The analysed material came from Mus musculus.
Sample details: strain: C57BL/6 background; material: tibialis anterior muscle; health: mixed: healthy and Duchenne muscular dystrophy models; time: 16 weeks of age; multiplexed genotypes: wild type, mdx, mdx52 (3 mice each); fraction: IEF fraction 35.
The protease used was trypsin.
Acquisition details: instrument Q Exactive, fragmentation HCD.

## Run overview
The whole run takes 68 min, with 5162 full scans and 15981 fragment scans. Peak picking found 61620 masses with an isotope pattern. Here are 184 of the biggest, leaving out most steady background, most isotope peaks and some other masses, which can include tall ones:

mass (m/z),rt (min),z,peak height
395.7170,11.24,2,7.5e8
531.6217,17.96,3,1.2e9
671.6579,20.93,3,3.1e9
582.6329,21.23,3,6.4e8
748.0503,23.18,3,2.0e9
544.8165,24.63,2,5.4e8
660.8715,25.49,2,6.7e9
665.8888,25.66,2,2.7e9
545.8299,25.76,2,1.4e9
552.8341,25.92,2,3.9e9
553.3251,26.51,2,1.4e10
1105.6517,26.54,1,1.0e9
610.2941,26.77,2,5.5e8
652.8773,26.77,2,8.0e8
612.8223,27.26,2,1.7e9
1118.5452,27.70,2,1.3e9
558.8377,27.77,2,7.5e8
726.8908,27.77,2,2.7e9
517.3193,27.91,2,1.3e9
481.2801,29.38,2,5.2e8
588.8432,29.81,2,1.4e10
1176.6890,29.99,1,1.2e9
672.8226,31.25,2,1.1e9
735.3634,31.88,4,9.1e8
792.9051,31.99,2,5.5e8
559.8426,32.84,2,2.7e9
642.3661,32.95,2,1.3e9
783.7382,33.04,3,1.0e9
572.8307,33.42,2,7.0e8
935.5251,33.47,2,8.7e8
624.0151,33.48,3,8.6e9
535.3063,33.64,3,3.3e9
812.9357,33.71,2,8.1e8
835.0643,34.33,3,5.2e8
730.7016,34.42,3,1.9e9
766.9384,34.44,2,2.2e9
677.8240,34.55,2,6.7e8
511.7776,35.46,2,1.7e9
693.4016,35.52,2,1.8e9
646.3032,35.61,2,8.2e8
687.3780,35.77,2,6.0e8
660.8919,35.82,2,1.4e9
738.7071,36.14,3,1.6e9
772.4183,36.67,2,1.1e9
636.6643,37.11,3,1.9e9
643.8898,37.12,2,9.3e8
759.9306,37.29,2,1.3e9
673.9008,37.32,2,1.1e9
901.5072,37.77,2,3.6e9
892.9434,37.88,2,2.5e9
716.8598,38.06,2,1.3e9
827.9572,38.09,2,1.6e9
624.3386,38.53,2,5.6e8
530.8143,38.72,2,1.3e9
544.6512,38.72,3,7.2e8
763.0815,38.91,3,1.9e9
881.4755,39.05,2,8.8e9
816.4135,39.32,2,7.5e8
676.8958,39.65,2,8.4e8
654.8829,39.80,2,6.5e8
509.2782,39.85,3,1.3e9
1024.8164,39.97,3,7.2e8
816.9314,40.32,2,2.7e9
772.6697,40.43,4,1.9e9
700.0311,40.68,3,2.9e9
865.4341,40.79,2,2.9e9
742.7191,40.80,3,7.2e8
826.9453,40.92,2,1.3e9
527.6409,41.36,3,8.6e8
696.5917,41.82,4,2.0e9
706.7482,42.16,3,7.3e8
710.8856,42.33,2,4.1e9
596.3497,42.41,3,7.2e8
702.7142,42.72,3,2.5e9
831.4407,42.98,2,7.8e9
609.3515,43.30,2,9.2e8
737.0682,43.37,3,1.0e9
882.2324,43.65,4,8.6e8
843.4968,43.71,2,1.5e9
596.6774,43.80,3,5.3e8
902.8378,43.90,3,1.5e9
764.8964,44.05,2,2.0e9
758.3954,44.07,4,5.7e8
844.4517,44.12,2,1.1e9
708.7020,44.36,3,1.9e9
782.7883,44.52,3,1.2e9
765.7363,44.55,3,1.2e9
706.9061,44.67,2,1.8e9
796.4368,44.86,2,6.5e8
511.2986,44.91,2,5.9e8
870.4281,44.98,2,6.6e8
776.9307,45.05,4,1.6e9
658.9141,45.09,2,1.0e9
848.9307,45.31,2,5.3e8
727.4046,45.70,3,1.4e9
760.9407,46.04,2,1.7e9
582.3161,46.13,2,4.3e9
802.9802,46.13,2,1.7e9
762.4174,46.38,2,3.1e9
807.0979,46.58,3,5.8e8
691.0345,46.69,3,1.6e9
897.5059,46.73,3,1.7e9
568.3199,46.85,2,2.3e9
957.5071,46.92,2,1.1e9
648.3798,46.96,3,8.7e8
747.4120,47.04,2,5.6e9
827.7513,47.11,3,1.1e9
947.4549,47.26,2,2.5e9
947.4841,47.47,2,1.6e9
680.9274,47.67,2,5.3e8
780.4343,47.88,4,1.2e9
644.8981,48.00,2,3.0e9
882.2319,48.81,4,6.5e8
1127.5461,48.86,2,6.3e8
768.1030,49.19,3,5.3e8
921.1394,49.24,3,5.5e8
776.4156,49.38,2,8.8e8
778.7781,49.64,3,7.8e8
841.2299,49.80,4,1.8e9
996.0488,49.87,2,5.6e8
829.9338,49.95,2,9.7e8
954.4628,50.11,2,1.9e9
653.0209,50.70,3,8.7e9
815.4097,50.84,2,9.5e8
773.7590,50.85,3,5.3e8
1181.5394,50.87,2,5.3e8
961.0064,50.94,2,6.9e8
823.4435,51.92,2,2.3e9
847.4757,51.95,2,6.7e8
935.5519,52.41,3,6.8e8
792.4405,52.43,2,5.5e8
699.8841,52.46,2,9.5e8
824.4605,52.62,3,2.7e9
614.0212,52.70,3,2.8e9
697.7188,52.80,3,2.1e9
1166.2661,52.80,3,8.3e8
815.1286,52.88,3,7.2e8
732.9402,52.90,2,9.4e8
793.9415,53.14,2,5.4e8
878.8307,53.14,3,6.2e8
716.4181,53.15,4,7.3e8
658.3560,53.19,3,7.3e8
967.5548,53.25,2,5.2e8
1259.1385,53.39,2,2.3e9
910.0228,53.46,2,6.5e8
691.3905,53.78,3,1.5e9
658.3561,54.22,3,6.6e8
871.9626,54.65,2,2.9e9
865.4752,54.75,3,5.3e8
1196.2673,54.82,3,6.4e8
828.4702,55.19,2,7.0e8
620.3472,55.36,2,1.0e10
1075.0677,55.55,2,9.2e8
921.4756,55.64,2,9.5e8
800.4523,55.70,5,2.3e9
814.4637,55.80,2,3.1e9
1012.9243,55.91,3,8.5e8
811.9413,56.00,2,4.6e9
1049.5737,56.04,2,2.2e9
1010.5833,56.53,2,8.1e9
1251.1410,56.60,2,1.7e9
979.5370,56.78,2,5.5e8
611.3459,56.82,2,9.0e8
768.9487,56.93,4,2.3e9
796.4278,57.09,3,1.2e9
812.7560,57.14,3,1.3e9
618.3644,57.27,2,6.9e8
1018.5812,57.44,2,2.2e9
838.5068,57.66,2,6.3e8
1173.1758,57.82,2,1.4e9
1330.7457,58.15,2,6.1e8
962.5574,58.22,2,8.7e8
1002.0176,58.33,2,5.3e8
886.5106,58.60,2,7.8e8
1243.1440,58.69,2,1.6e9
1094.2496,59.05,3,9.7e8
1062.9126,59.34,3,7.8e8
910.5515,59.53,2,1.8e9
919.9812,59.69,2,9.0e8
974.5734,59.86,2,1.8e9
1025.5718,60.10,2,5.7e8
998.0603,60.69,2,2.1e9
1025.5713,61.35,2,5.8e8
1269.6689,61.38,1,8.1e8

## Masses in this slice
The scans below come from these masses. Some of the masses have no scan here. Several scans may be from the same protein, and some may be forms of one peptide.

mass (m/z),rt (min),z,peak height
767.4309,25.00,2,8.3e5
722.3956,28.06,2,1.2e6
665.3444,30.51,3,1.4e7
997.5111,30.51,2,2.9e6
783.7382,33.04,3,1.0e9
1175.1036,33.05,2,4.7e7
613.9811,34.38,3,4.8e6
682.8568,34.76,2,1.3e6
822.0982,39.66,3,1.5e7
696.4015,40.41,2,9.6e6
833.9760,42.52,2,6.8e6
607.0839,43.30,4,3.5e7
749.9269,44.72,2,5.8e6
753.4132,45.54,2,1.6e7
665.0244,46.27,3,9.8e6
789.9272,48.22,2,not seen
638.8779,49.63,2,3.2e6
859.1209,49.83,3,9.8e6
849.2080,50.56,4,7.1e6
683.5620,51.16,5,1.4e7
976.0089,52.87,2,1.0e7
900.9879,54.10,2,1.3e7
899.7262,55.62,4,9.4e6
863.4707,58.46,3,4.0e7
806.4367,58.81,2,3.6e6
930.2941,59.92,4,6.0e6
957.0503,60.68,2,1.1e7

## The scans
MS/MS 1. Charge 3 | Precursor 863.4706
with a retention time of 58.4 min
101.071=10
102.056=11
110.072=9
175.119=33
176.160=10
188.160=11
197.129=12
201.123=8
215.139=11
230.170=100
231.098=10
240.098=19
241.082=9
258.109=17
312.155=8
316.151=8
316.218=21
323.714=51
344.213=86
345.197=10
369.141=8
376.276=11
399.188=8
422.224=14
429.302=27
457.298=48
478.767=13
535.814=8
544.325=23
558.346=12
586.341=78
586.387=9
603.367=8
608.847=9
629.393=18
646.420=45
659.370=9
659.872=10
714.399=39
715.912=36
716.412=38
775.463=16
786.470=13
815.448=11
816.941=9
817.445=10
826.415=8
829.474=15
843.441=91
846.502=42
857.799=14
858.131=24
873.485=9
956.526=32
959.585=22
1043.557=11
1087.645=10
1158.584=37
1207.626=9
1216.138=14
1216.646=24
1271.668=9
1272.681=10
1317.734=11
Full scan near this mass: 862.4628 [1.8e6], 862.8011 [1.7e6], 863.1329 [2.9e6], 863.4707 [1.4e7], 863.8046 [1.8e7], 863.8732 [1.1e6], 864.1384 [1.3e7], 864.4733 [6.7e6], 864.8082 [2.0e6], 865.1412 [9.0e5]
Assignment: (tmt)-NLQ(deam)QEISDLTEQIAEGGK(tmt)R
Conf.: firm, 98%
Not ruled out: none found
Fragment annotation: 101.071 imm Q | 102.056 imm E | 175.119 y1 | 197.129 int(LT-H2O) | 201.123 int(IS) | 215.139 int(LT) | 230.170 intact tag | 231.098 int(TE) | 258.109 int(Q(deam)Q) | 316.151 int(ISD) | 316.218 a1 | 323.714 y4++ | 344.213 b1 | 429.302 a2 | 457.298 b2 | 535.814 y8-NH3++ | 544.325 y8++ | 558.346 a3 | 586.341 b3 | 608.847 y9++ | 629.393 y4-NH3 | 646.420 y4 | 659.370 y10++ | 659.872 y10++ iso1 | 714.399 b4 | 715.912 y11++ | 716.412 y11++ iso1 | 775.463 y5 | 815.448 a5 | 816.941 y13++ | 817.445 y13++ iso1 | 826.415 b5-NH3 | 829.474 y6-NH3 | 843.441 b5 | 846.502 y6 | 857.799 precursor-NH3+++ | 858.131 precursor-NH3+++ iso1 | 873.485 y14++ | 956.526 b6 | 959.585 y7 | 1043.557 b7 | 1087.645 y8 | 1158.584 b8 | 1271.668 b9 | 1272.681 b9 iso1 | 1317.734 y10

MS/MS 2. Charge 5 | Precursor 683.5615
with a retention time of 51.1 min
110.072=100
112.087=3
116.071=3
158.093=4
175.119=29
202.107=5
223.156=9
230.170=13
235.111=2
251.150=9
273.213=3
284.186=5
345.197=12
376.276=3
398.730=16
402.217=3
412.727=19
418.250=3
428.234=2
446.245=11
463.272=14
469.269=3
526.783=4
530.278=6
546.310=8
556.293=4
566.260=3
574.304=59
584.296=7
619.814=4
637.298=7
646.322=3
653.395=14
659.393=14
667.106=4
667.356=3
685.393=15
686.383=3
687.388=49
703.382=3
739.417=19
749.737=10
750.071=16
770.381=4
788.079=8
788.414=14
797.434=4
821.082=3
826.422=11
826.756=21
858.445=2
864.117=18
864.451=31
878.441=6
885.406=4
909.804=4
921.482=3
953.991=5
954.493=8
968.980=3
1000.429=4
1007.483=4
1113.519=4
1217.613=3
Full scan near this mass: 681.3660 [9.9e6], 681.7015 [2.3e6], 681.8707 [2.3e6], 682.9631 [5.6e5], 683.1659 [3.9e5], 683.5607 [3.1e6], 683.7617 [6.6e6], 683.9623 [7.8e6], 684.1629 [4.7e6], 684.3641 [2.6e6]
Assignment: (tmt)-DTQLHLDDALRGQEDLK(tmt)EQLAM(diox)VER
Conf.: good, 85%
Not ruled out: none found
Fragment annotation: 110.072 imm H | 112.087 imm R-NH3 | 158.093 y1-NH3 | 175.119 y1 | 223.156 int(LH-CO) | 230.170 intact tag | 251.150 int(LH) | 345.197 b1 | 412.727 b5++ | 418.250 a2 | 428.234 b2-H2O | 446.245 b2 | 469.269 b6++ | 526.783 b7++ | 546.310 a3 | 556.293 b3-H2O | 566.260 y4 | 574.304 b3 | 584.296 b8++ | 619.814 b9++ | 637.298 y5 | 646.322 b15+++ | 659.393 a4 | 667.356 b10-H2O++ | 687.388 b4 | 739.417 y10++ | 749.737 y17+++ | 750.071 y17+++ iso1 | 788.079 y18+++ | 788.414 y11-NH3++ | 826.422 y19+++ | 826.756 y19+++ iso1 | 864.117 y20+++ | 864.451 y20+++ iso1 | 878.441 y7 | 909.804 y21+++ | 953.991 y14++ | 954.493 y14++ iso1 | 968.980 b15++ | 1007.483 y8

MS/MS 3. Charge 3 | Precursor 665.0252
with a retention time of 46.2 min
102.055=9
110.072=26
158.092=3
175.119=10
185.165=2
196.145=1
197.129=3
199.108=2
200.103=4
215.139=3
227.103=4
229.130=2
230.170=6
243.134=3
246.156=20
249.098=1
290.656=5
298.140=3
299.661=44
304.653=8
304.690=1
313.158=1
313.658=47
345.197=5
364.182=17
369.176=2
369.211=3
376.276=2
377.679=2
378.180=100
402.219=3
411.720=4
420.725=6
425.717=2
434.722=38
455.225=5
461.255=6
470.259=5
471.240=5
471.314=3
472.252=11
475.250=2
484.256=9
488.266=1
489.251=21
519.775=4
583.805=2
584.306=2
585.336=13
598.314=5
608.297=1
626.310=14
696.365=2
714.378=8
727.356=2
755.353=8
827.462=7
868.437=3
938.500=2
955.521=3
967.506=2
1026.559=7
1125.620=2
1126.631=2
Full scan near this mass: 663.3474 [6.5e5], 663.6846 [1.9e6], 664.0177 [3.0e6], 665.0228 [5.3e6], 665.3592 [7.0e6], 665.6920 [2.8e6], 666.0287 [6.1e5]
Assignment: (tmt)-DGSHELVAQLELPEAR
Conf.: firm, 99%
Not ruled out: none found
Fragment annotation: 102.055 imm E | 110.072 imm H | 158.092 y1-NH3 | 175.119 y1 | 199.108 int(PE-CO) | 200.103 int(AQ) | 215.139 int(EL-CO) | 227.103 int(PE) | 229.130 y2-NH3 | 230.170 intact tag | 243.134 int(EL) | 246.156 y2 | 298.140 int(PEA) | 304.653 b4-H2O++ | 313.658 b4++ | 345.197 b1 | 369.176 b5-H2O++ | 378.180 b5++ | 402.219 b2 | 425.717 b6-H2O++ | 434.722 b6++ | 455.225 y4-NH3 | 461.255 a3 | 471.240 b3-H2O | 472.252 y4 | 475.250 b7-H2O++ | 484.256 b7++ | 489.251 b3 | 519.775 b8++ | 583.805 b9++ | 584.306 b9++ iso1 | 585.336 y5 | 598.314 a4 | 608.297 b4-H2O | 626.310 b4 | 696.365 y6-H2O | 714.378 y6 | 727.356 a5 | 755.353 b5 | 827.462 y7 | 868.437 b6 | 938.500 y8-NH3 | 955.521 y8 | 967.506 b7 | 1026.559 y9 | 1125.620 y10 | 1126.631 y10 iso1

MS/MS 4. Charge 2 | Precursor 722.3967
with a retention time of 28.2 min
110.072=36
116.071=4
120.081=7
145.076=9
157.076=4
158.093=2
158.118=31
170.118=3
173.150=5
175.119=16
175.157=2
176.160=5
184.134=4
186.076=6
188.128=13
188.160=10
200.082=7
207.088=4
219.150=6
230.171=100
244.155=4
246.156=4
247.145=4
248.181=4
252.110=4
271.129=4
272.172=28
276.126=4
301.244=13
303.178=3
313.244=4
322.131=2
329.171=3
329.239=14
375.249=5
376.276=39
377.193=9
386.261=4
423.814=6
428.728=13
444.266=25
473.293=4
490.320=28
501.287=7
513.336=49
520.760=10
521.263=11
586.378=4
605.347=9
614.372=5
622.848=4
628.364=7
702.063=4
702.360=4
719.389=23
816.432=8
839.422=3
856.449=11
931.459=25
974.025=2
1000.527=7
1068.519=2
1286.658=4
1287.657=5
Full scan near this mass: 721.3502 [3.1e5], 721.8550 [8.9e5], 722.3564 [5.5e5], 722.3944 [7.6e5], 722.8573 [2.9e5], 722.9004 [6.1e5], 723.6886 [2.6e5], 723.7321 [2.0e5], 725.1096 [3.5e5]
Assignment: (tmt)-VDGLSDDHK(tmt)
Conf.: firm, 99%
Not ruled out: none found
Fragment annotation: 110.072 imm H | 230.171 intact tag | 301.244 a1 | 329.239 b1 | 376.276 y1 | 444.266 b2 | 473.293 a3 | 501.287 b3 | 513.336 y2 | 586.378 a4 | 614.372 b4 | 628.364 y3 | 816.432 b6 | 931.459 b7 | 1000.527 y7 | 1068.519 b8

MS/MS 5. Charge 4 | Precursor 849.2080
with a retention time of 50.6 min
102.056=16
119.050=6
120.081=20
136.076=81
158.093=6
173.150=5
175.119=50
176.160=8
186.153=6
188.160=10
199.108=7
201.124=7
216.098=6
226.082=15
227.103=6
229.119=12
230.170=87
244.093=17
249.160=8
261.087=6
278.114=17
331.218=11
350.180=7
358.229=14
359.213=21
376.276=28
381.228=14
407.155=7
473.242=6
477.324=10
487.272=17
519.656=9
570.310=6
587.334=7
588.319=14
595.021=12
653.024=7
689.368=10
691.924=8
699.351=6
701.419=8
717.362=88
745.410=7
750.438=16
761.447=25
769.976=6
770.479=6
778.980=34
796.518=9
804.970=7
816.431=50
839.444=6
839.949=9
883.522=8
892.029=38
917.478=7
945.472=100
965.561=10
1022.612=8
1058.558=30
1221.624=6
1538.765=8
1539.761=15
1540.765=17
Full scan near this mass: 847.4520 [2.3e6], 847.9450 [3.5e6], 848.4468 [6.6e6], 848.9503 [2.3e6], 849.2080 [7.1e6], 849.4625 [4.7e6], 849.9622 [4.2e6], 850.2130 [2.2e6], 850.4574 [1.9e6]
Assignment: (tmt)-QETEVELYNEFPEPIK(tmt)LDK(tmt)NDR
Conf.: firm, 99%
Not ruled out: none found
Fragment annotation: 102.056 imm E | 120.081 imm F | 136.076 imm Y | 158.093 y1-NH3 | 175.119 y1 | 199.108 int(PE-CO) | 201.124 int(EV-CO) | 216.098 int(NE-CO) | 226.082 int(NE-H2O) | 227.103 int(PE) | 229.119 int(EV) | 230.170 intact tag | 244.093 int(NE) | 278.114 int(YN) | 358.229 b1 | 381.228 y4++ | 407.155 int(YNE) | 487.272 b2 | 519.656 y9+++ | 570.310 b3-H2O | 587.334 int(DK(tmt)N) | 588.319 b3 | 595.021 y11+++ | 689.368 a4 | 699.351 b4-H2O | 717.362 b4 | 761.447 y4 | 769.976 y9-H2O++ | 770.479 y9-H2O++ iso1 | 778.980 y9++ | 796.518 int(PIK(tmt)LD) | 816.431 b5 | 883.522 y11-NH3++ | 892.029 y11++ | 917.478 a6 | 945.472 b6 | 965.561 y12++ | 1058.558 b7 | 1221.624 b8

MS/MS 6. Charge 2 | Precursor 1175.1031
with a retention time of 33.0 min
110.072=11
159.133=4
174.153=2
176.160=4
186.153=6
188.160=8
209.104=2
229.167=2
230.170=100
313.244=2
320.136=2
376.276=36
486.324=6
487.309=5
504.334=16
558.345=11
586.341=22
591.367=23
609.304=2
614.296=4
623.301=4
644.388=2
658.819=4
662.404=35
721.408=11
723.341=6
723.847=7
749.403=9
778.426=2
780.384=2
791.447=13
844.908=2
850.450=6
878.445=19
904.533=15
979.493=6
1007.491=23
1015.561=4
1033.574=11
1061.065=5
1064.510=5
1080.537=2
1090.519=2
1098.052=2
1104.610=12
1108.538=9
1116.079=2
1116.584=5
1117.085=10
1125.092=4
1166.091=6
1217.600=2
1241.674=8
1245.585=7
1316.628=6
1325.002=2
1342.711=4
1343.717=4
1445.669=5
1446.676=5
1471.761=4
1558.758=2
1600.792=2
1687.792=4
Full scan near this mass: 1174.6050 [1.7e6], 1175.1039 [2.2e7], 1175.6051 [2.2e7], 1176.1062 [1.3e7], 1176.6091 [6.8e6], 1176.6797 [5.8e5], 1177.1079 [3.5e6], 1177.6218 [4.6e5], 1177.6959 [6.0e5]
Assignment: (tmt)-QK(succ)YEETHAELEASQK(tmt)
Conf.: good, 90%
Not ruled out: none found
Fragment annotation: 110.072 imm H | 209.104 int(HA) | 230.170 intact tag | 376.276 y1 | 486.324 y2-H2O | 487.309 y2-NH3 | 504.334 y2 | 558.345 a2 | 586.341 b2 | 591.367 y3 | 614.296 b7-H2O++ | 623.301 b7++ | 644.388 y4-H2O | 658.819 b8++ | 662.404 y4 | 721.408 a3 | 723.341 b9++ | 723.847 b9++ iso1 | 749.403 b3 | 791.447 y5 | 850.450 a4 | 878.445 b4 | 904.533 y6 | 979.493 a5 | 1007.491 b5 | 1015.561 y7-H2O | 1033.574 y7 | 1080.537 a6 | 1090.519 b6-H2O | 1104.610 y8 | 1108.538 b6 | 1166.091 precursor-H2O++ | 1217.600 a7 | 1241.674 y9 | 1245.585 b7 | 1316.628 b8 | 1342.711 y10 | 1343.717 y10 iso1 | 1445.669 b9 | 1446.676 b9 iso1 | 1471.761 y11 | 1558.758 b10 | 1600.792 y12 | 1687.792 b11

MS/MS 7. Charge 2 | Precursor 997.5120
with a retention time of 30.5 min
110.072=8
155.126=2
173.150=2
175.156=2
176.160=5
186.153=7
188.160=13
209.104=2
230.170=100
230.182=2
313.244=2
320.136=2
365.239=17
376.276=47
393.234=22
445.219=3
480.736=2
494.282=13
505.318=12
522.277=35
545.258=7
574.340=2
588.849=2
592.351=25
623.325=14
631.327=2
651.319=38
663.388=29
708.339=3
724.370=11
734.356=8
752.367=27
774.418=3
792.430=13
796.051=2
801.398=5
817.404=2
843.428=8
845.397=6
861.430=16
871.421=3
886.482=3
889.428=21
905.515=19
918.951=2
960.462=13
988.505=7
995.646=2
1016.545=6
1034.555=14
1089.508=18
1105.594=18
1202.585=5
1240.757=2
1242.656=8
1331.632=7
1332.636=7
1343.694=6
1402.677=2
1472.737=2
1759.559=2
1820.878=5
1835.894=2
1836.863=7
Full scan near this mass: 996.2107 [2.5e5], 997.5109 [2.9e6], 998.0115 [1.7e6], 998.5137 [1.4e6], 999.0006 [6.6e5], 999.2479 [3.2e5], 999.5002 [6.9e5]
Assignment: (tmt)-YEETHAELEASQ(deam)K(tmt)
Conf.: firm, 99%
Not ruled out: none found
Fragment annotation: 110.072 imm H | 209.104 int(HA) | 230.170 intact tag | 365.239 a1 | 376.276 y1 | 393.234 b1 | 480.736 b6++ | 494.282 a2 | 505.318 y2 | 522.277 b2 | 545.258 b7++ | 574.340 y3-H2O | 592.351 y3 | 623.325 a3 | 651.319 b3 | 663.388 y4 | 724.370 a4 | 734.356 b4-H2O | 752.367 b4 | 774.418 y5-H2O | 792.430 y5 | 801.398 y12++ | 861.430 a5 | 871.421 b5-H2O | 889.428 b5 | 905.515 y6 | 960.462 b6 | 988.505 precursor-H2O++ | 1016.545 y7-H2O | 1034.555 y7 | 1089.508 b7 | 1105.594 y8 | 1202.585 b8 | 1242.656 y9 | 1331.632 b9 | 1332.636 b9 iso1 | 1343.694 y10 | 1402.677 b10 | 1472.737 y11

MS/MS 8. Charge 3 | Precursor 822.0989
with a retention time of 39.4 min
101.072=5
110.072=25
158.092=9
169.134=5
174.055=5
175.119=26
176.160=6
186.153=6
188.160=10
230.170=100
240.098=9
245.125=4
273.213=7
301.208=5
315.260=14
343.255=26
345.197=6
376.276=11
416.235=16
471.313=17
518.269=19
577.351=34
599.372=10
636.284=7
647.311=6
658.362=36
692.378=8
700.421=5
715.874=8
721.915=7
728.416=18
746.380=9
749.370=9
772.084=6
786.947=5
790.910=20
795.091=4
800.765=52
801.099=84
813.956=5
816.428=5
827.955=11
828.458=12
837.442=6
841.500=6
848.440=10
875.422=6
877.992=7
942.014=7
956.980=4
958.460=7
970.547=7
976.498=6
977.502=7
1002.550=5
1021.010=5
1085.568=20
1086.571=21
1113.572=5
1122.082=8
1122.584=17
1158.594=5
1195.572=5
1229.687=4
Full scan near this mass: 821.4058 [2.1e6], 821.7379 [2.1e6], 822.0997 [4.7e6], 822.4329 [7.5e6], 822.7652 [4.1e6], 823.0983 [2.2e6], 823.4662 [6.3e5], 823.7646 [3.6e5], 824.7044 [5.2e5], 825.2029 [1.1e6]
Assignment: (tmt)-LQQELEDK(tmt)M(ox)EVEQQSR
Conf.: firm, 99%
Not ruled out: none found
Fragment annotation: 101.072 imm Q | 158.092 y1-NH3 | 175.119 y1 | 230.170 intact tag | 245.125 y2-NH3 | 315.260 a1 | 343.255 b1 | 471.313 b2 | 518.269 y4 | 599.372 b3 | 647.311 y5 | 700.421 a4 | 721.915 b8++ | 728.416 b4 | 746.380 y6 | 749.370 int(EDK(tmt)M(ox)) | 800.765 precursor-CH4SO+++ | 801.099 precursor-CH4SO+++ iso1 | 816.428 precursor-NH3+++ | 841.500 b5 | 875.422 y7 | 958.460 y8-CH4SO | 970.547 b6 | 1085.568 b7 | 1086.571 b7 iso1

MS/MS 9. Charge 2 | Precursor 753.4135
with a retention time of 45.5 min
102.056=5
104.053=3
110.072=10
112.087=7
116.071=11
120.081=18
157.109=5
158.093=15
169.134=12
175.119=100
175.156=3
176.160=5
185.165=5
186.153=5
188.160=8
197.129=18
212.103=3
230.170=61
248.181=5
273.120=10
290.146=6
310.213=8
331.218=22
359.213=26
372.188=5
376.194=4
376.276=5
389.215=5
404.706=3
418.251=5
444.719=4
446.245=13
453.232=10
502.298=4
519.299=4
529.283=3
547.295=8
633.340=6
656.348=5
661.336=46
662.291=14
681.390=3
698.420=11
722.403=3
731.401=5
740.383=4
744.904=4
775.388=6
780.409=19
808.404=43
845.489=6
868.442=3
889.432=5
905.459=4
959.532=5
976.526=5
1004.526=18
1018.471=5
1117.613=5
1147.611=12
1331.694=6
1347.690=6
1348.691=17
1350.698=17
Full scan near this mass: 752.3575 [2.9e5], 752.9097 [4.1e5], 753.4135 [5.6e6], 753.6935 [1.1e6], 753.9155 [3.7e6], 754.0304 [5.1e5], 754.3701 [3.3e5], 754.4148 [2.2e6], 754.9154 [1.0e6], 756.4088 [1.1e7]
Assignment: (tmt)-ESTNFPVIVDR
Conf.: firm, 99%
Not ruled out: none found
Fragment annotation: 102.056 imm E | 112.087 imm R-NH3 | 120.081 imm F | 157.109 y1-H2O | 158.093 y1-NH3 | 169.134 int(PV-CO) | 175.119 y1 | 197.129 int(PV) | 230.170 intact tag | 273.120 y2-NH3 | 290.146 y2 | 310.213 int(PVI) | 331.218 a1 | 359.213 b1 | 372.188 y3-NH3 | 389.215 y3 | 418.251 a2 | 446.245 b2 | 502.298 y4 | 519.299 a3 | 529.283 b3-H2O | 547.295 b3 | 633.340 a4 | 661.336 b4 | 681.390 y6-NH3 | 698.420 y6 | 744.904 precursor-NH3++ | 780.409 a5 | 808.404 b5 | 845.489 y7 | 905.459 b6 | 959.532 y8 | 976.526 a7 | 1004.526 b7 | 1117.613 b8 | 1147.611 y10 | 1331.694 b10

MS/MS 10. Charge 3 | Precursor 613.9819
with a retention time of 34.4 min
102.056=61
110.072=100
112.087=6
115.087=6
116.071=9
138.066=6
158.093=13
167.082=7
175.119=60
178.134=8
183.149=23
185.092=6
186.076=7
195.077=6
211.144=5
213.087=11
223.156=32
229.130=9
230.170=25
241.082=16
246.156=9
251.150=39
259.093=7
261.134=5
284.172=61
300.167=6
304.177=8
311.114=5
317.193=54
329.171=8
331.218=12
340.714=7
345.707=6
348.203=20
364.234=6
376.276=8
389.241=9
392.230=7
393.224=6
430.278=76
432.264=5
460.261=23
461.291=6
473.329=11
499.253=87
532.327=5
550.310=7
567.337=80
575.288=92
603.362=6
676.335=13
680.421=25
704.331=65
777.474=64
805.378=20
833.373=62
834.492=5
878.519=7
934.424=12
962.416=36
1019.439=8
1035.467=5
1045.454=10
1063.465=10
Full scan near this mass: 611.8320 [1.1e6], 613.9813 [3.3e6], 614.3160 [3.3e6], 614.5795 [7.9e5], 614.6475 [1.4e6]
Assignment: (tmt)-TEDEEETPLHIAAR
Conf.: firm, 99%
Not ruled out: none found
Fragment annotation: 102.056 imm E | 110.072 imm H | 112.087 imm R-NH3 | 158.093 y1-NH3 | 175.119 y1 | 183.149 int(PL-CO) | 211.144 int(PL) | 223.156 int(LH-CO) | 229.130 y2-NH3 | 230.170 intact tag | 241.082 int(EE-H2O) | 246.156 y2 | 251.150 int(LH) | 259.093 int(EE) | 284.172 y5++ | 300.167 y3-NH3 | 317.193 y3 | 331.218 b1 | 340.714 y6++ | 348.203 int(PLH) | 364.234 int(LHI) | 389.241 y7++ | 393.224 int(HIAA) | 430.278 y4 | 432.264 a2 | 460.261 b2 | 461.291 int(PLHI) | 532.327 int(PLHIA) | 550.310 y5-NH3 | 567.337 y5 | 575.288 b3 | 603.362 int(PLHIAA) | 676.335 a4 | 680.421 y6 | 704.331 b4 | 777.474 y7 | 805.378 a5 | 833.373 b5 | 878.519 y8 | 934.424 a6 | 962.416 b6 | 1035.467 a7 | 1045.454 b7-H2O | 1063.465 b7

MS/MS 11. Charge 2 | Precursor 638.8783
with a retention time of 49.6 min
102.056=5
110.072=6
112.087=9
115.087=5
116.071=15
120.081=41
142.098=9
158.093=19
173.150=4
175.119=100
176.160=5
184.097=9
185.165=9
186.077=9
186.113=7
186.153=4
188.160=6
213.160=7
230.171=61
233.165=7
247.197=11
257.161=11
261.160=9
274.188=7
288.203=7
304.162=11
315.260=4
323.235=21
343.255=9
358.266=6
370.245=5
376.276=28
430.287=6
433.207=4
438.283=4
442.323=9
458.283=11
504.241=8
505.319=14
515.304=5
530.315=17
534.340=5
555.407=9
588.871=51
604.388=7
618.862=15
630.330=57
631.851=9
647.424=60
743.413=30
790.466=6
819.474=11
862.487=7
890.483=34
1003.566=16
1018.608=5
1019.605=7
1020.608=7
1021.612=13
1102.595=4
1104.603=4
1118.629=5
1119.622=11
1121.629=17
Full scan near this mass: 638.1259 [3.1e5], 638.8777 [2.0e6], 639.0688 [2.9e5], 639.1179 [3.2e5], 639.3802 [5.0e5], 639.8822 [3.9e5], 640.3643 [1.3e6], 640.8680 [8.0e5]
Assignment: (tmt)-K(succ)GDIFLVR
Conf.: good, 90%
Not ruled out: none found
Fragment annotation: 112.087 imm R-NH3 | 120.081 imm F | 158.093 y1-NH3 | 175.119 y1 | 185.165 int(LV-CO) | 213.160 int(LV) | 230.171 intact tag | 233.165 int(IF-CO) | 257.161 y2-NH3 | 261.160 int(IF) | 274.188 y2 | 370.245 y3-NH3 | 430.287 a1 | 433.207 int(GDIF) | 458.283 b1 | 515.304 b2 | 534.340 y4 | 630.330 b3 | 647.424 y5 | 743.413 b4 | 819.474 y7 | 862.487 a5 | 890.483 b5 | 1003.566 b6

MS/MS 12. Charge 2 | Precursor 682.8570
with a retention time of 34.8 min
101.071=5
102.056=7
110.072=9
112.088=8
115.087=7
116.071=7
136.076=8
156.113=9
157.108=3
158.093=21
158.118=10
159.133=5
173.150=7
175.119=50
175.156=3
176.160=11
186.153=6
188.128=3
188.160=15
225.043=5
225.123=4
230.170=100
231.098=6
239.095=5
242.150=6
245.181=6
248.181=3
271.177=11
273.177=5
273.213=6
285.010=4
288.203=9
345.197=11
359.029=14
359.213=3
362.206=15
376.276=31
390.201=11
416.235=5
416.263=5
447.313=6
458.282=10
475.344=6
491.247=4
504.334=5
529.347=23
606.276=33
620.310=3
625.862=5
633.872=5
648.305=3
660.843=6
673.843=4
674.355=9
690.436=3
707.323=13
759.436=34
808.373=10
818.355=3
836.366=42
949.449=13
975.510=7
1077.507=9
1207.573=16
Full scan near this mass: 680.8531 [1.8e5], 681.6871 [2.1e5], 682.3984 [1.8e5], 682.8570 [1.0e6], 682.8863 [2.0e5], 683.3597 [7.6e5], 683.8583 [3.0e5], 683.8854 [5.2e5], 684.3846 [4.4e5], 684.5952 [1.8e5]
Assignment: (tmt)-C(cam)TDTELQLR
Conf.: firm, 99%
Not ruled out: none found
Fragment annotation: 101.071 imm Q | 102.056 imm E | 112.088 imm R-NH3 | 157.108 y1-H2O | 158.093 y1-NH3 | 175.119 y1 | 230.170 intact tag | 231.098 int(TE) | 242.150 int(LQ) | 271.177 y2-NH3 | 288.203 y2 | 362.206 a1 | 390.201 b1 | 416.263 y3 | 491.247 b2 | 529.347 y4 | 606.276 b3 | 707.323 b4 | 759.436 y6 | 808.373 a5 | 818.355 b5-H2O | 836.366 b5 | 949.449 b6 | 975.510 y8 | 1077.507 b7

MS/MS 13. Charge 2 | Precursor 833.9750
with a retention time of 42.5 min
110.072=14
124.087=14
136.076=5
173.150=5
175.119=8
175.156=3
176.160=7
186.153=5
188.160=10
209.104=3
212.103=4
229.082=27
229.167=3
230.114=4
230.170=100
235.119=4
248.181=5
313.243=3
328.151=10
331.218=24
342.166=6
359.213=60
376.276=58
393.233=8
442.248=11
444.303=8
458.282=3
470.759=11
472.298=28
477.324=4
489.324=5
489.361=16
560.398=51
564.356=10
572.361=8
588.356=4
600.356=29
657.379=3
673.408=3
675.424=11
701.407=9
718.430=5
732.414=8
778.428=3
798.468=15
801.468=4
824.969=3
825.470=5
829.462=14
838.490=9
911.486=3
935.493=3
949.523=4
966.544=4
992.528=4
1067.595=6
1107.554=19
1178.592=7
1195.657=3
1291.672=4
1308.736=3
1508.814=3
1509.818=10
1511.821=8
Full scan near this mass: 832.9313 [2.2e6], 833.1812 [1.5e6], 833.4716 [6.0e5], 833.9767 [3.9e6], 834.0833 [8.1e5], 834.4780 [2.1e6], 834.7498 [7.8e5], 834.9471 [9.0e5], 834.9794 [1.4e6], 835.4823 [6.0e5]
Assignment: (tmt)-ELQTQYDALK(tmt)
Conf.: firm, 99%
Not ruled out: none found
Fragment annotation: 136.076 imm Y | 212.103 int(QT-H2O) | 230.114 int(QT) | 230.170 intact tag | 331.218 a1 | 359.213 b1 | 376.276 y1 | 444.303 a2 | 472.298 b2 | 489.361 y2 | 560.398 y3 | 572.361 a3 | 600.356 b3 | 673.408 a4 | 675.424 y4 | 701.407 b4 | 801.468 a5 | 824.969 precursor-H2O++ | 825.470 precursor-NH3++ | 829.462 b5 | 838.490 y5 | 949.523 y6-NH3 | 966.544 y6 | 992.528 b6 | 1067.595 y7 | 1107.554 b7 | 1178.592 b8 | 1195.657 y8 | 1291.672 b9 | 1308.736 y9

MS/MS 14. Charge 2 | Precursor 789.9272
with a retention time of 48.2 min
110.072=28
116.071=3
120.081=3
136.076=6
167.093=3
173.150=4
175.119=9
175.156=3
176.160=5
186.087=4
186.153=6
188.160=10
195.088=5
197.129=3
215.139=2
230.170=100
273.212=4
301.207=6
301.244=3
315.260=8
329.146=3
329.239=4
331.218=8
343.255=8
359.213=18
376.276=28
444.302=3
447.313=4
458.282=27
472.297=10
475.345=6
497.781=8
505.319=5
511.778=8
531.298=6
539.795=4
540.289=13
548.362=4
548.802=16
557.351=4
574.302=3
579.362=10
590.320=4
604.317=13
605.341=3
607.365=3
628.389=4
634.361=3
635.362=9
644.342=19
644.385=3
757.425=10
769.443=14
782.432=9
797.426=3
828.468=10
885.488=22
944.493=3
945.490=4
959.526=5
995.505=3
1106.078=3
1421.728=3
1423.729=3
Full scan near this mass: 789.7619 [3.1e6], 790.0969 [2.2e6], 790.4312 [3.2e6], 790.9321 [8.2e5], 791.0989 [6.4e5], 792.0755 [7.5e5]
Assignment: (tmt)-ELYFYEEK(tmt)
Conf.: firm, 99%
Not ruled out: none found
Fragment annotation: 120.081 imm F | 136.076 imm Y | 230.170 intact tag | 331.218 a1 | 359.213 b1 | 376.276 y1 | 444.302 a2 | 472.297 b2 | 505.319 y2 | 607.365 a3 | 634.361 y3 | 635.362 b3 | 782.432 b4 | 797.426 y4 | 944.493 y5 | 945.490 b5

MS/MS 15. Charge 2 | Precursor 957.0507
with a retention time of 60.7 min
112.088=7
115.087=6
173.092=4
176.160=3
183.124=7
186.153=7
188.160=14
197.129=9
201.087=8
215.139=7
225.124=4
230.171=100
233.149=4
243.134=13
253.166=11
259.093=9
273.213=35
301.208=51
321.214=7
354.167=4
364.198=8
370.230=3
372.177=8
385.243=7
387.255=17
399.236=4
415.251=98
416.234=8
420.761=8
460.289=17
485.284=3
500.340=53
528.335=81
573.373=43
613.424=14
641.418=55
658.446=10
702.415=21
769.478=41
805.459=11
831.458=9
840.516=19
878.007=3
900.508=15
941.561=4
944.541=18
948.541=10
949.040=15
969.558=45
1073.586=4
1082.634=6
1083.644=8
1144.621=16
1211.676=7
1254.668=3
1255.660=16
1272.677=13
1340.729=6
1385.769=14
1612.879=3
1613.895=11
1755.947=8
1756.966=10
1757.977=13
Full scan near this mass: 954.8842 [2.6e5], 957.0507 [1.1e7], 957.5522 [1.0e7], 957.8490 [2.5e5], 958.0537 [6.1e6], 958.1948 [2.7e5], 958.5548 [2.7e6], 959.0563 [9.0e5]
Assignment: (tmt)-ANLLQAEIEELRATL
Conf.: firm, 99%
Not ruled out: none found
Fragment annotation: 112.088 imm R-NH3 | 173.092 int(AT) | 201.087 int(AE) | 215.139 y2-H2O | 225.124 int(EI-H2O) | 230.171 intact tag | 233.149 y2 | 243.134 int(EI) | 259.093 int(EE) | 273.213 a1 | 301.208 b1 | 354.167 int(EIE-H2O) | 372.177 int(EIE) | 387.255 a2 | 399.236 int(ELR) | 415.251 b2 | 416.234 y7++ | 460.289 y4 | 500.340 a3 | 528.335 b3 | 573.373 y5 | 613.424 a4 | 641.418 b4 | 702.415 y6 | 769.478 b5 | 805.459 b12++ | 831.458 y7 | 840.516 b6 | 941.561 a7 | 944.541 y8 | 948.541 precursor-NH3++ | 949.040 precursor-NH3++ iso1 | 969.558 b7 | 1073.586 y9 | 1082.634 b8 | 1083.644 b8 iso1 | 1144.621 y10 | 1211.676 b9 | 1254.668 y11-H2O | 1255.660 y11-NH3 | 1272.677 y11 | 1340.729 b10 | 1385.769 y12 | 1612.879 y14

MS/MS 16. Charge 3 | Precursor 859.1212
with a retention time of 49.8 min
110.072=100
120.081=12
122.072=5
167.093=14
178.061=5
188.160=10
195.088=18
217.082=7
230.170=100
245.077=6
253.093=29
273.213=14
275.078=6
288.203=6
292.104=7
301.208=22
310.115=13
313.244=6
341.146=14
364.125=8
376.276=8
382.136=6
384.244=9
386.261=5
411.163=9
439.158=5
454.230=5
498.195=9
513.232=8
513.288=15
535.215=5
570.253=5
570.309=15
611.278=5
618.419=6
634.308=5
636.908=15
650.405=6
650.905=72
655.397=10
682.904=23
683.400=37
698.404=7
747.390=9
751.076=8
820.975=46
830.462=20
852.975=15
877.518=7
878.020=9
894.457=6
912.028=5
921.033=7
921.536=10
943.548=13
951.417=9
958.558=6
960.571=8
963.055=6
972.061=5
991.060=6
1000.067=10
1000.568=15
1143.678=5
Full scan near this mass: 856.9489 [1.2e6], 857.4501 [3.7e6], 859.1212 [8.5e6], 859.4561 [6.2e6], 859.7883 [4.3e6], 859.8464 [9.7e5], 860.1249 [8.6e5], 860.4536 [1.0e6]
Assignment: (tmt)-AM(ox)EGIFIK(tmt)PGADLSTGHDEL
Conf.: good, 90%
Not ruled out: none found
Fragment annotation: 110.072 imm H | 120.081 imm F | 230.170 intact tag | 273.213 a1 | 301.208 b1 | 310.115 int(GHD) | 341.146 int(PGAD) | 364.125 int(HDE-H2O) | 382.136 int(HDE) | 384.244 b2-CH4SO | 411.163 int(TGHD) | 439.158 int(GHDE) | 454.230 int(PGADL) | 513.232 y4 | 513.288 b3-CH4SO | 570.253 y5 | 570.309 b4-CH4SO | 618.419 int(FIK(tmt)) | 634.308 b4 | 682.904 b8++ | 747.390 b5 | 830.462 b6-CH4SO | 852.975 b12++ | 894.457 b6 | 943.548 b7-CH4SO

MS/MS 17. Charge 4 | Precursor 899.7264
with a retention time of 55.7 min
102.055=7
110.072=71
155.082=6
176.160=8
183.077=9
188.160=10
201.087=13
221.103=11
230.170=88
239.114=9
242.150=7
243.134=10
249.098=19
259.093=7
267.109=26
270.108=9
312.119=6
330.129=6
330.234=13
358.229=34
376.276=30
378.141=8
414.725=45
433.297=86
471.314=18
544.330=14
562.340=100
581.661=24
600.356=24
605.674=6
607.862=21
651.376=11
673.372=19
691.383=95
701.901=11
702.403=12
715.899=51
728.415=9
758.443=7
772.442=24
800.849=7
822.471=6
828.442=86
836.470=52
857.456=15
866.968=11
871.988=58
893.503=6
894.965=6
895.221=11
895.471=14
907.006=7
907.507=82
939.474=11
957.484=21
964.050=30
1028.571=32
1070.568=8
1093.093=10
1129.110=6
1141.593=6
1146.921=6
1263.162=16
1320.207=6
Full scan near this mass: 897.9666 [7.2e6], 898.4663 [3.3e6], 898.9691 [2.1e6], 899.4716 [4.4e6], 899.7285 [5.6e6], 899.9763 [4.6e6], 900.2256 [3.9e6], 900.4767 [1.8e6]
Assignment: none found

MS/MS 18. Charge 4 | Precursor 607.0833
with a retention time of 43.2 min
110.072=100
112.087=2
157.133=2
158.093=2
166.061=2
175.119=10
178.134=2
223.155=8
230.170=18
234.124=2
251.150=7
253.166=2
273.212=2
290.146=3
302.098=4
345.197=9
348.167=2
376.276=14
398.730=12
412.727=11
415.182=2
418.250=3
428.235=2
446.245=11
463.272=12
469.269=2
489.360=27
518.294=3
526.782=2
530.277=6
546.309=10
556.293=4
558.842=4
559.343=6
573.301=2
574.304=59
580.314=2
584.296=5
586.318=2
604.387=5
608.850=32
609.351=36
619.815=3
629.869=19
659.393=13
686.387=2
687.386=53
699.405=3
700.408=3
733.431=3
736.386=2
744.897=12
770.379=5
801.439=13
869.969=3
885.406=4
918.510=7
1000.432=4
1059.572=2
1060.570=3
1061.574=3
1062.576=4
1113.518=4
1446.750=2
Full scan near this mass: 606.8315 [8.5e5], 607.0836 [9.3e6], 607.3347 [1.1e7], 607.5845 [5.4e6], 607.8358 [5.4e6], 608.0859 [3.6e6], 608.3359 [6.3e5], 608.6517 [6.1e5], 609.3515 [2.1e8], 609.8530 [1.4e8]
Compared with scan 2, this peptide measures about 988.47 Da lighter. The peaks in common include scan 2's b2, b3, b4, b5++, b6++, b7++, b8++ and b9++. Shifted by that mass, divided by the ion's charge: that scan's y21+++ to 580.314 (y13+++ here).
Assignment: (tmt)-DTQLHLDDALRGQEDLK(tmt)
Conf.: firm, 99%
Not ruled out: none found
Fragment annotation: 110.072 imm H | 112.087 imm R-NH3 | 223.155 int(LH-CO) | 230.170 intact tag | 251.150 int(LH) | 302.098 int(DDA) | 345.197 b1 | 376.276 y1 | 412.727 b5++ | 415.182 int(LDDA) | 418.250 a2 | 428.235 b2-H2O | 446.245 b2 | 469.269 b6++ | 489.360 y2 | 526.782 b7++ | 546.309 a3 | 556.293 b3-H2O | 574.304 b3 | 580.314 y13+++ | 584.296 b8++ | 604.387 y3 | 619.815 b9++ | 629.869 y9++ | 659.393 a4 | 687.386 b4 | 733.431 y4 | 736.386 y11-NH3++ | 744.897 y11++ | 801.439 y12++ | 869.969 y13++ | 918.510 y6

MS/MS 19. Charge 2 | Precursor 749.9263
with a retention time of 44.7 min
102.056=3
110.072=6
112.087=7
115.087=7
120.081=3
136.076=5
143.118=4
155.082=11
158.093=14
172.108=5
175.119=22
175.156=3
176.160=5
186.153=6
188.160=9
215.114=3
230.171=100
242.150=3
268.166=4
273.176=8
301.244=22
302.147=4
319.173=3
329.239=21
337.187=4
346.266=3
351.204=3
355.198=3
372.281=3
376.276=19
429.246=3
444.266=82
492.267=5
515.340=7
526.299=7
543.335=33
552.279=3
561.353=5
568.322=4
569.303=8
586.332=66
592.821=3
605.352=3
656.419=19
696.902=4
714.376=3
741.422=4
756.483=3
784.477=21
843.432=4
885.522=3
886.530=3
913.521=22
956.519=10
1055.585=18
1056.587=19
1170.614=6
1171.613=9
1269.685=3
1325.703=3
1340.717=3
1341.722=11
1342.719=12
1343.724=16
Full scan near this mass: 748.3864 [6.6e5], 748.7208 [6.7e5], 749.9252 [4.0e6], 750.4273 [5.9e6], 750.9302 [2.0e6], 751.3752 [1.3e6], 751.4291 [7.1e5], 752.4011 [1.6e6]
Assignment: (tmt)-VDVIQEPGLSGR
Conf.: firm, 99%
Not ruled out: none found
Fragment annotation: 102.056 imm E | 112.087 imm R-NH3 | 155.082 int(PG) | 158.093 y1-NH3 | 175.119 y1 | 215.114 y2-NH3 | 230.171 intact tag | 242.150 int(IQ) | 268.166 int(PGL) | 301.244 a1 | 302.147 y3-NH3 | 319.173 y3 | 329.239 b1 | 355.198 int(PGLS) | 444.266 b2 | 515.340 a3 | 543.335 b3 | 568.322 y6-H2O | 569.303 y6-NH3 | 586.332 y6 | 656.419 b4 | 756.483 a5 | 784.477 b5 | 843.432 y8 | 885.522 a6 | 886.530 a6 iso1 | 913.521 b6 | 956.519 y9 | 1055.585 y10 | 1056.587 y10 iso1 | 1170.614 y11 | 1171.613 y11 iso1

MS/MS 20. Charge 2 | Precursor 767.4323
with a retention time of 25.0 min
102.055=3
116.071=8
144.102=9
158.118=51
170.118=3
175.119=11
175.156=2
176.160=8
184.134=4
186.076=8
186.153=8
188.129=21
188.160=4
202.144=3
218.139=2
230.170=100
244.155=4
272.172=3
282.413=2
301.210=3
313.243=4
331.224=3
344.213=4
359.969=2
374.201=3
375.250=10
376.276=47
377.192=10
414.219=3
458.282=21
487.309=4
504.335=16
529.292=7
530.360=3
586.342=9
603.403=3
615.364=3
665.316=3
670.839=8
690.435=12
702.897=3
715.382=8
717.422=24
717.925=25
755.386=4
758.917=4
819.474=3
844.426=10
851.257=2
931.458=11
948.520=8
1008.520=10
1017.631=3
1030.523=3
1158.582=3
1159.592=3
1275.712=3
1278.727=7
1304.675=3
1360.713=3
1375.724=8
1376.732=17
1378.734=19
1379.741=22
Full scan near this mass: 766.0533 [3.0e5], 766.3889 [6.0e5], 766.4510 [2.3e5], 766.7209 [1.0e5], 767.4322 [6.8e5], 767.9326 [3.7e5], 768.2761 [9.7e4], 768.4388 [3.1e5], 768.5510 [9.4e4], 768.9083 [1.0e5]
Assignment: (tmt)-K(succ)QEESVQK(tmt)
Conf.: good, 90%
Not ruled out: none found
Fragment annotation: 102.055 imm E | 230.170 intact tag | 376.276 y1 | 458.282 b1 | 487.309 y2-NH3 | 504.335 y2 | 586.342 b2 | 603.403 y3 | 690.435 y4 | 715.382 b3 | 758.917 precursor-NH3++ | 819.474 y5 | 844.426 b4 | 931.458 b5 | 948.520 y6 | 1030.523 b6 | 1158.582 b7 | 1159.592 b7 iso1

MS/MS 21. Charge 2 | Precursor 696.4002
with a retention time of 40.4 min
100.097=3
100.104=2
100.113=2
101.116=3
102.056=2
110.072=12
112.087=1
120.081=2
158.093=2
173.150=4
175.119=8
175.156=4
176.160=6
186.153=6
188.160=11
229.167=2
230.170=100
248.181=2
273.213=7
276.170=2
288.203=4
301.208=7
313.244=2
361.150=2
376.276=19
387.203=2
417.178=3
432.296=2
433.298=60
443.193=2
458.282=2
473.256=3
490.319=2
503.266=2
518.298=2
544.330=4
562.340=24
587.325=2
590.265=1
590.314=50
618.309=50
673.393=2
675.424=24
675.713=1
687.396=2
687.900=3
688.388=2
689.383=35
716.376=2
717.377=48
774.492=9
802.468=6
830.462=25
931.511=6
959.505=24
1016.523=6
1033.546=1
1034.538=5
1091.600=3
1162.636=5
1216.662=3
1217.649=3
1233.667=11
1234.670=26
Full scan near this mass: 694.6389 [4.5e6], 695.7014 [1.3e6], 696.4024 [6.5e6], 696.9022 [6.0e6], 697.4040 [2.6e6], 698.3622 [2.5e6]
Assignment: (tmt)-AD(-h2o)GYVLEGK(tmt)
Conf.: tentative, 60%
Not ruled out: none found
Fragment annotation: 102.056 imm E | 230.170 intact tag | 273.213 a1 | 301.208 b1 | 376.276 y1 | 417.178 int(D(-h2o)GYV) | 433.298 y2 | 544.330 y3-H2O | 562.340 y3 | 590.314 a4 | 618.309 b4 | 675.424 y4 | 687.396 precursor-H2O++ | 687.900 precursor-H2O++ iso1 | 689.383 a5 | 717.377 b5 | 774.492 y5 | 802.468 a6 | 830.462 b6 | 931.511 a7 | 959.505 b7 | 1016.523 b8 | 1091.600 y8

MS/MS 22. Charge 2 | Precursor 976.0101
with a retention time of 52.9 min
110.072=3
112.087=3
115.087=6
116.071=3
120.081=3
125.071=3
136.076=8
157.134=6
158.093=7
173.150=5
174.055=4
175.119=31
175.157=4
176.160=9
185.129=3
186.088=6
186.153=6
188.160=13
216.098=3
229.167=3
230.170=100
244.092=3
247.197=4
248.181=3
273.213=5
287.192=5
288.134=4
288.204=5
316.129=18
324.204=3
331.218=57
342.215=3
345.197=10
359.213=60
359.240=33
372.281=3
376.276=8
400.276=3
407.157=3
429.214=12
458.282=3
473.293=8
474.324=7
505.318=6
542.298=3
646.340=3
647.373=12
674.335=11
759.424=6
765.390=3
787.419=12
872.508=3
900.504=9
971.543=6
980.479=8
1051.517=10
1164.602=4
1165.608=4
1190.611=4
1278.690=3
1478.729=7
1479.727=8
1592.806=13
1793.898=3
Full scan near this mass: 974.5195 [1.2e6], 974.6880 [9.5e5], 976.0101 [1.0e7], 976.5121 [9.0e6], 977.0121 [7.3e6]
Assignment: (tmt)-EPW(diox)LLASQYQDAIR
Conf.: good, 90%
Not ruled out: none found
Fragment annotation: 112.087 imm R-NH3 | 136.076 imm Y | 157.134 int(LA-CO) | 158.093 y1-NH3 | 175.119 y1 | 185.129 int(LA) | 216.098 int(SQ) | 230.170 intact tag | 244.092 int(QD) | 288.134 int(PW(diox)-CO) | 288.204 y2 | 316.129 int(PW(diox)) | 331.218 a1 | 342.215 y3-NH3 | 359.213 b1 | 359.240 y3 | 407.157 int(YQD) | 429.214 int(PW(diox)L) | 542.298 int(PW(diox)LL) | 646.340 a3 | 674.335 b3 | 759.424 a4 | 765.390 y6 | 787.419 b4 | 872.508 a5 | 900.504 b5 | 971.543 b6 | 980.479 y8 | 1051.517 y9 | 1164.602 y10 | 1165.608 y10 iso1 | 1478.729 y12-NH3 | 1479.727 y12-NH3 iso1

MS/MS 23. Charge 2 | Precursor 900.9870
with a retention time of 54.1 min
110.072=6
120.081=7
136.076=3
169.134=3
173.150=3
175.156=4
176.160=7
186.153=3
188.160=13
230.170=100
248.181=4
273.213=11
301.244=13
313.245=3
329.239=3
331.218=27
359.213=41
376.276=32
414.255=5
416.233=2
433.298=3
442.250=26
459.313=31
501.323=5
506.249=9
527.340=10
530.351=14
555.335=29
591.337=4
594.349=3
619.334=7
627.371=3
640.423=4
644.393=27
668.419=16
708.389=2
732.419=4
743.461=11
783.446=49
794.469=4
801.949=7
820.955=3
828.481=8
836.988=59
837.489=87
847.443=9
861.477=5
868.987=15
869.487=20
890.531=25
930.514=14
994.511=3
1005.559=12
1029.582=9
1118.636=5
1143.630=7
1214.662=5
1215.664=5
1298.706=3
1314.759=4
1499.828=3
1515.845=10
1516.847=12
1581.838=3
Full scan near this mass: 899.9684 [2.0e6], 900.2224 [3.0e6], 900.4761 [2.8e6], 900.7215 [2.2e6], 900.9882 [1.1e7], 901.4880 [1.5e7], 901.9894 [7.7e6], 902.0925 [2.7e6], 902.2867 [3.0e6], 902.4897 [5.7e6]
Assignment: (tmt)-EM(ox)LLDFVNAM(ox)K(tmt)
Conf.: firm, 99%
Not ruled out: none found
Fragment annotation: 120.081 imm F | 230.170 intact tag | 331.218 a1 | 359.213 b1 | 376.276 y1 | 442.250 b2-CH4SO | 459.313 y2-CH4SO | 506.249 b2 | 530.351 y3-CH4SO | 555.335 b3-CH4SO | 591.337 a3 | 594.349 y3 | 619.334 b3 | 644.393 y4-CH4SO | 668.419 b4-CH4SO | 708.389 y4 | 732.419 b4 | 743.461 y5-CH4SO | 783.446 b5-CH4SO | 847.443 b5 | 868.987 precursor-CH4SO++ | 869.487 precursor-CH4SO++ iso1 | 890.531 y6-CH4SO | 930.514 b6-CH4SO | 994.511 b6 | 1005.559 y7-CH4SO | 1029.582 b7-CH4SO | 1118.636 y8-CH4SO | 1143.630 b8-CH4SO | 1214.662 b9-CH4SO | 1215.664 b9-CH4SO iso1

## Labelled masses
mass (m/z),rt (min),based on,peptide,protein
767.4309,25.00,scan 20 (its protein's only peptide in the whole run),(tmt)-K(succ)QEESVQK(tmt),Atad3a (rests on one peptide)
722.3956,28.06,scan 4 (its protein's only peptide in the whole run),(tmt)-VDGLSDDHK(tmt),Rragc (or a close relative) (rests on one peptide)
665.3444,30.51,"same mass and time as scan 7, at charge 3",(tmt)-YEETHAELEASQ(deam)K(tmt),Myh1 (or a close relative)
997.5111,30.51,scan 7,(tmt)-YEETHAELEASQ(deam)K(tmt),Myh1 (or a close relative)
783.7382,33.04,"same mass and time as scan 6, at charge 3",(tmt)-QK(succ)YEETHAELEASQK(tmt),Myh1 (or a close relative)
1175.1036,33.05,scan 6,(tmt)-QK(succ)YEETHAELEASQK(tmt),Myh1 (or a close relative)
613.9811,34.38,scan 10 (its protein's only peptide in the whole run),(tmt)-TEDEEETPLHIAAR,Asb10 (rests on one peptide)
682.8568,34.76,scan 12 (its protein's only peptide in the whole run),(tmt)-C(cam)TDTELQLR,Prex1 (rests on one peptide)
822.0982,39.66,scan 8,(tmt)-LQQELEDK(tmt)M(ox)EVEQQSR,Myo18a
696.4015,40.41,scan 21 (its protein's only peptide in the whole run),(tmt)-AD(-h2o)GYVLEGK(tmt) (uncertain),"Rps8, if the peptide is right (rests on one peptide)"
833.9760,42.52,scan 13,(tmt)-ELQTQYDALK(tmt),Myo18a
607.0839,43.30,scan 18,(tmt)-DTQLHLDDALRGQEDLK(tmt),Myh1 (or a close relative)
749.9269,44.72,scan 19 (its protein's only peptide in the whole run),(tmt)-VDVIQEPGLSGR,Tmx4 (rests on one peptide)
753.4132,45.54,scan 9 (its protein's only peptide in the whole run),(tmt)-ESTNFPVIVDR,Cmpk2 (rests on one peptide)
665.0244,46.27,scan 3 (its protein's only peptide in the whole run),(tmt)-DGSHELVAQLELPEAR,Kbtbd13 (rests on one peptide)
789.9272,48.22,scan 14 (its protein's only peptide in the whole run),(tmt)-ELYFYEEK(tmt),Taf6 (rests on one peptide)
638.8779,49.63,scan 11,(tmt)-K(succ)GDIFLVR,Vcp
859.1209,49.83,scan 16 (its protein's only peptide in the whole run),(tmt)-AM(ox)EGIFIK(tmt)PGADLSTGHDEL,Sdf2l1 (rests on one peptide)
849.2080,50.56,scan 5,(tmt)-QETEVELYNEFPEPIK(tmt)LDK(tmt)NDR,Rab7a
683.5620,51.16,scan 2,(tmt)-DTQLHLDDALRGQEDLK(tmt)EQLAM(diox)VER,Myh1 (or a close relative)
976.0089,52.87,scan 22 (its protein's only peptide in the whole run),(tmt)-EPW(diox)LLASQYQDAIR,Ganab (rests on one peptide)
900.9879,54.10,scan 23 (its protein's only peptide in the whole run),(tmt)-EM(ox)LLDFVNAM(ox)K(tmt),Lmod3 (rests on one peptide)
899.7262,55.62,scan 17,not assigned,-
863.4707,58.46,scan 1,(tmt)-NLQ(deam)QEISDLTEQIAEGGK(tmt)R,Myh1 (or a close relative)
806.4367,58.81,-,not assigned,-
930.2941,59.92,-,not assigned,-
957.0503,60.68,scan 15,(tmt)-ANLLQAEIEELRATL,Myh1 (or a close relative)

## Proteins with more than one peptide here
- Scans 1, 2, 6, 7, 15 and 18: 6 peptides of Myosin-1 (Myh1, Q5SX40). These scans cover residues 1465-1479, 1511-1529, 1659-1683 and 1685-1699 of its 1942 residues. Each could also come from a close relative.
- Scans 8 and 13: 2 peptides of Unconventional myosin-XVIIIa (Myo18a, Q9JMH9). These scans cover residues 1324-1333 and 1385-1400 of its 2050 residues.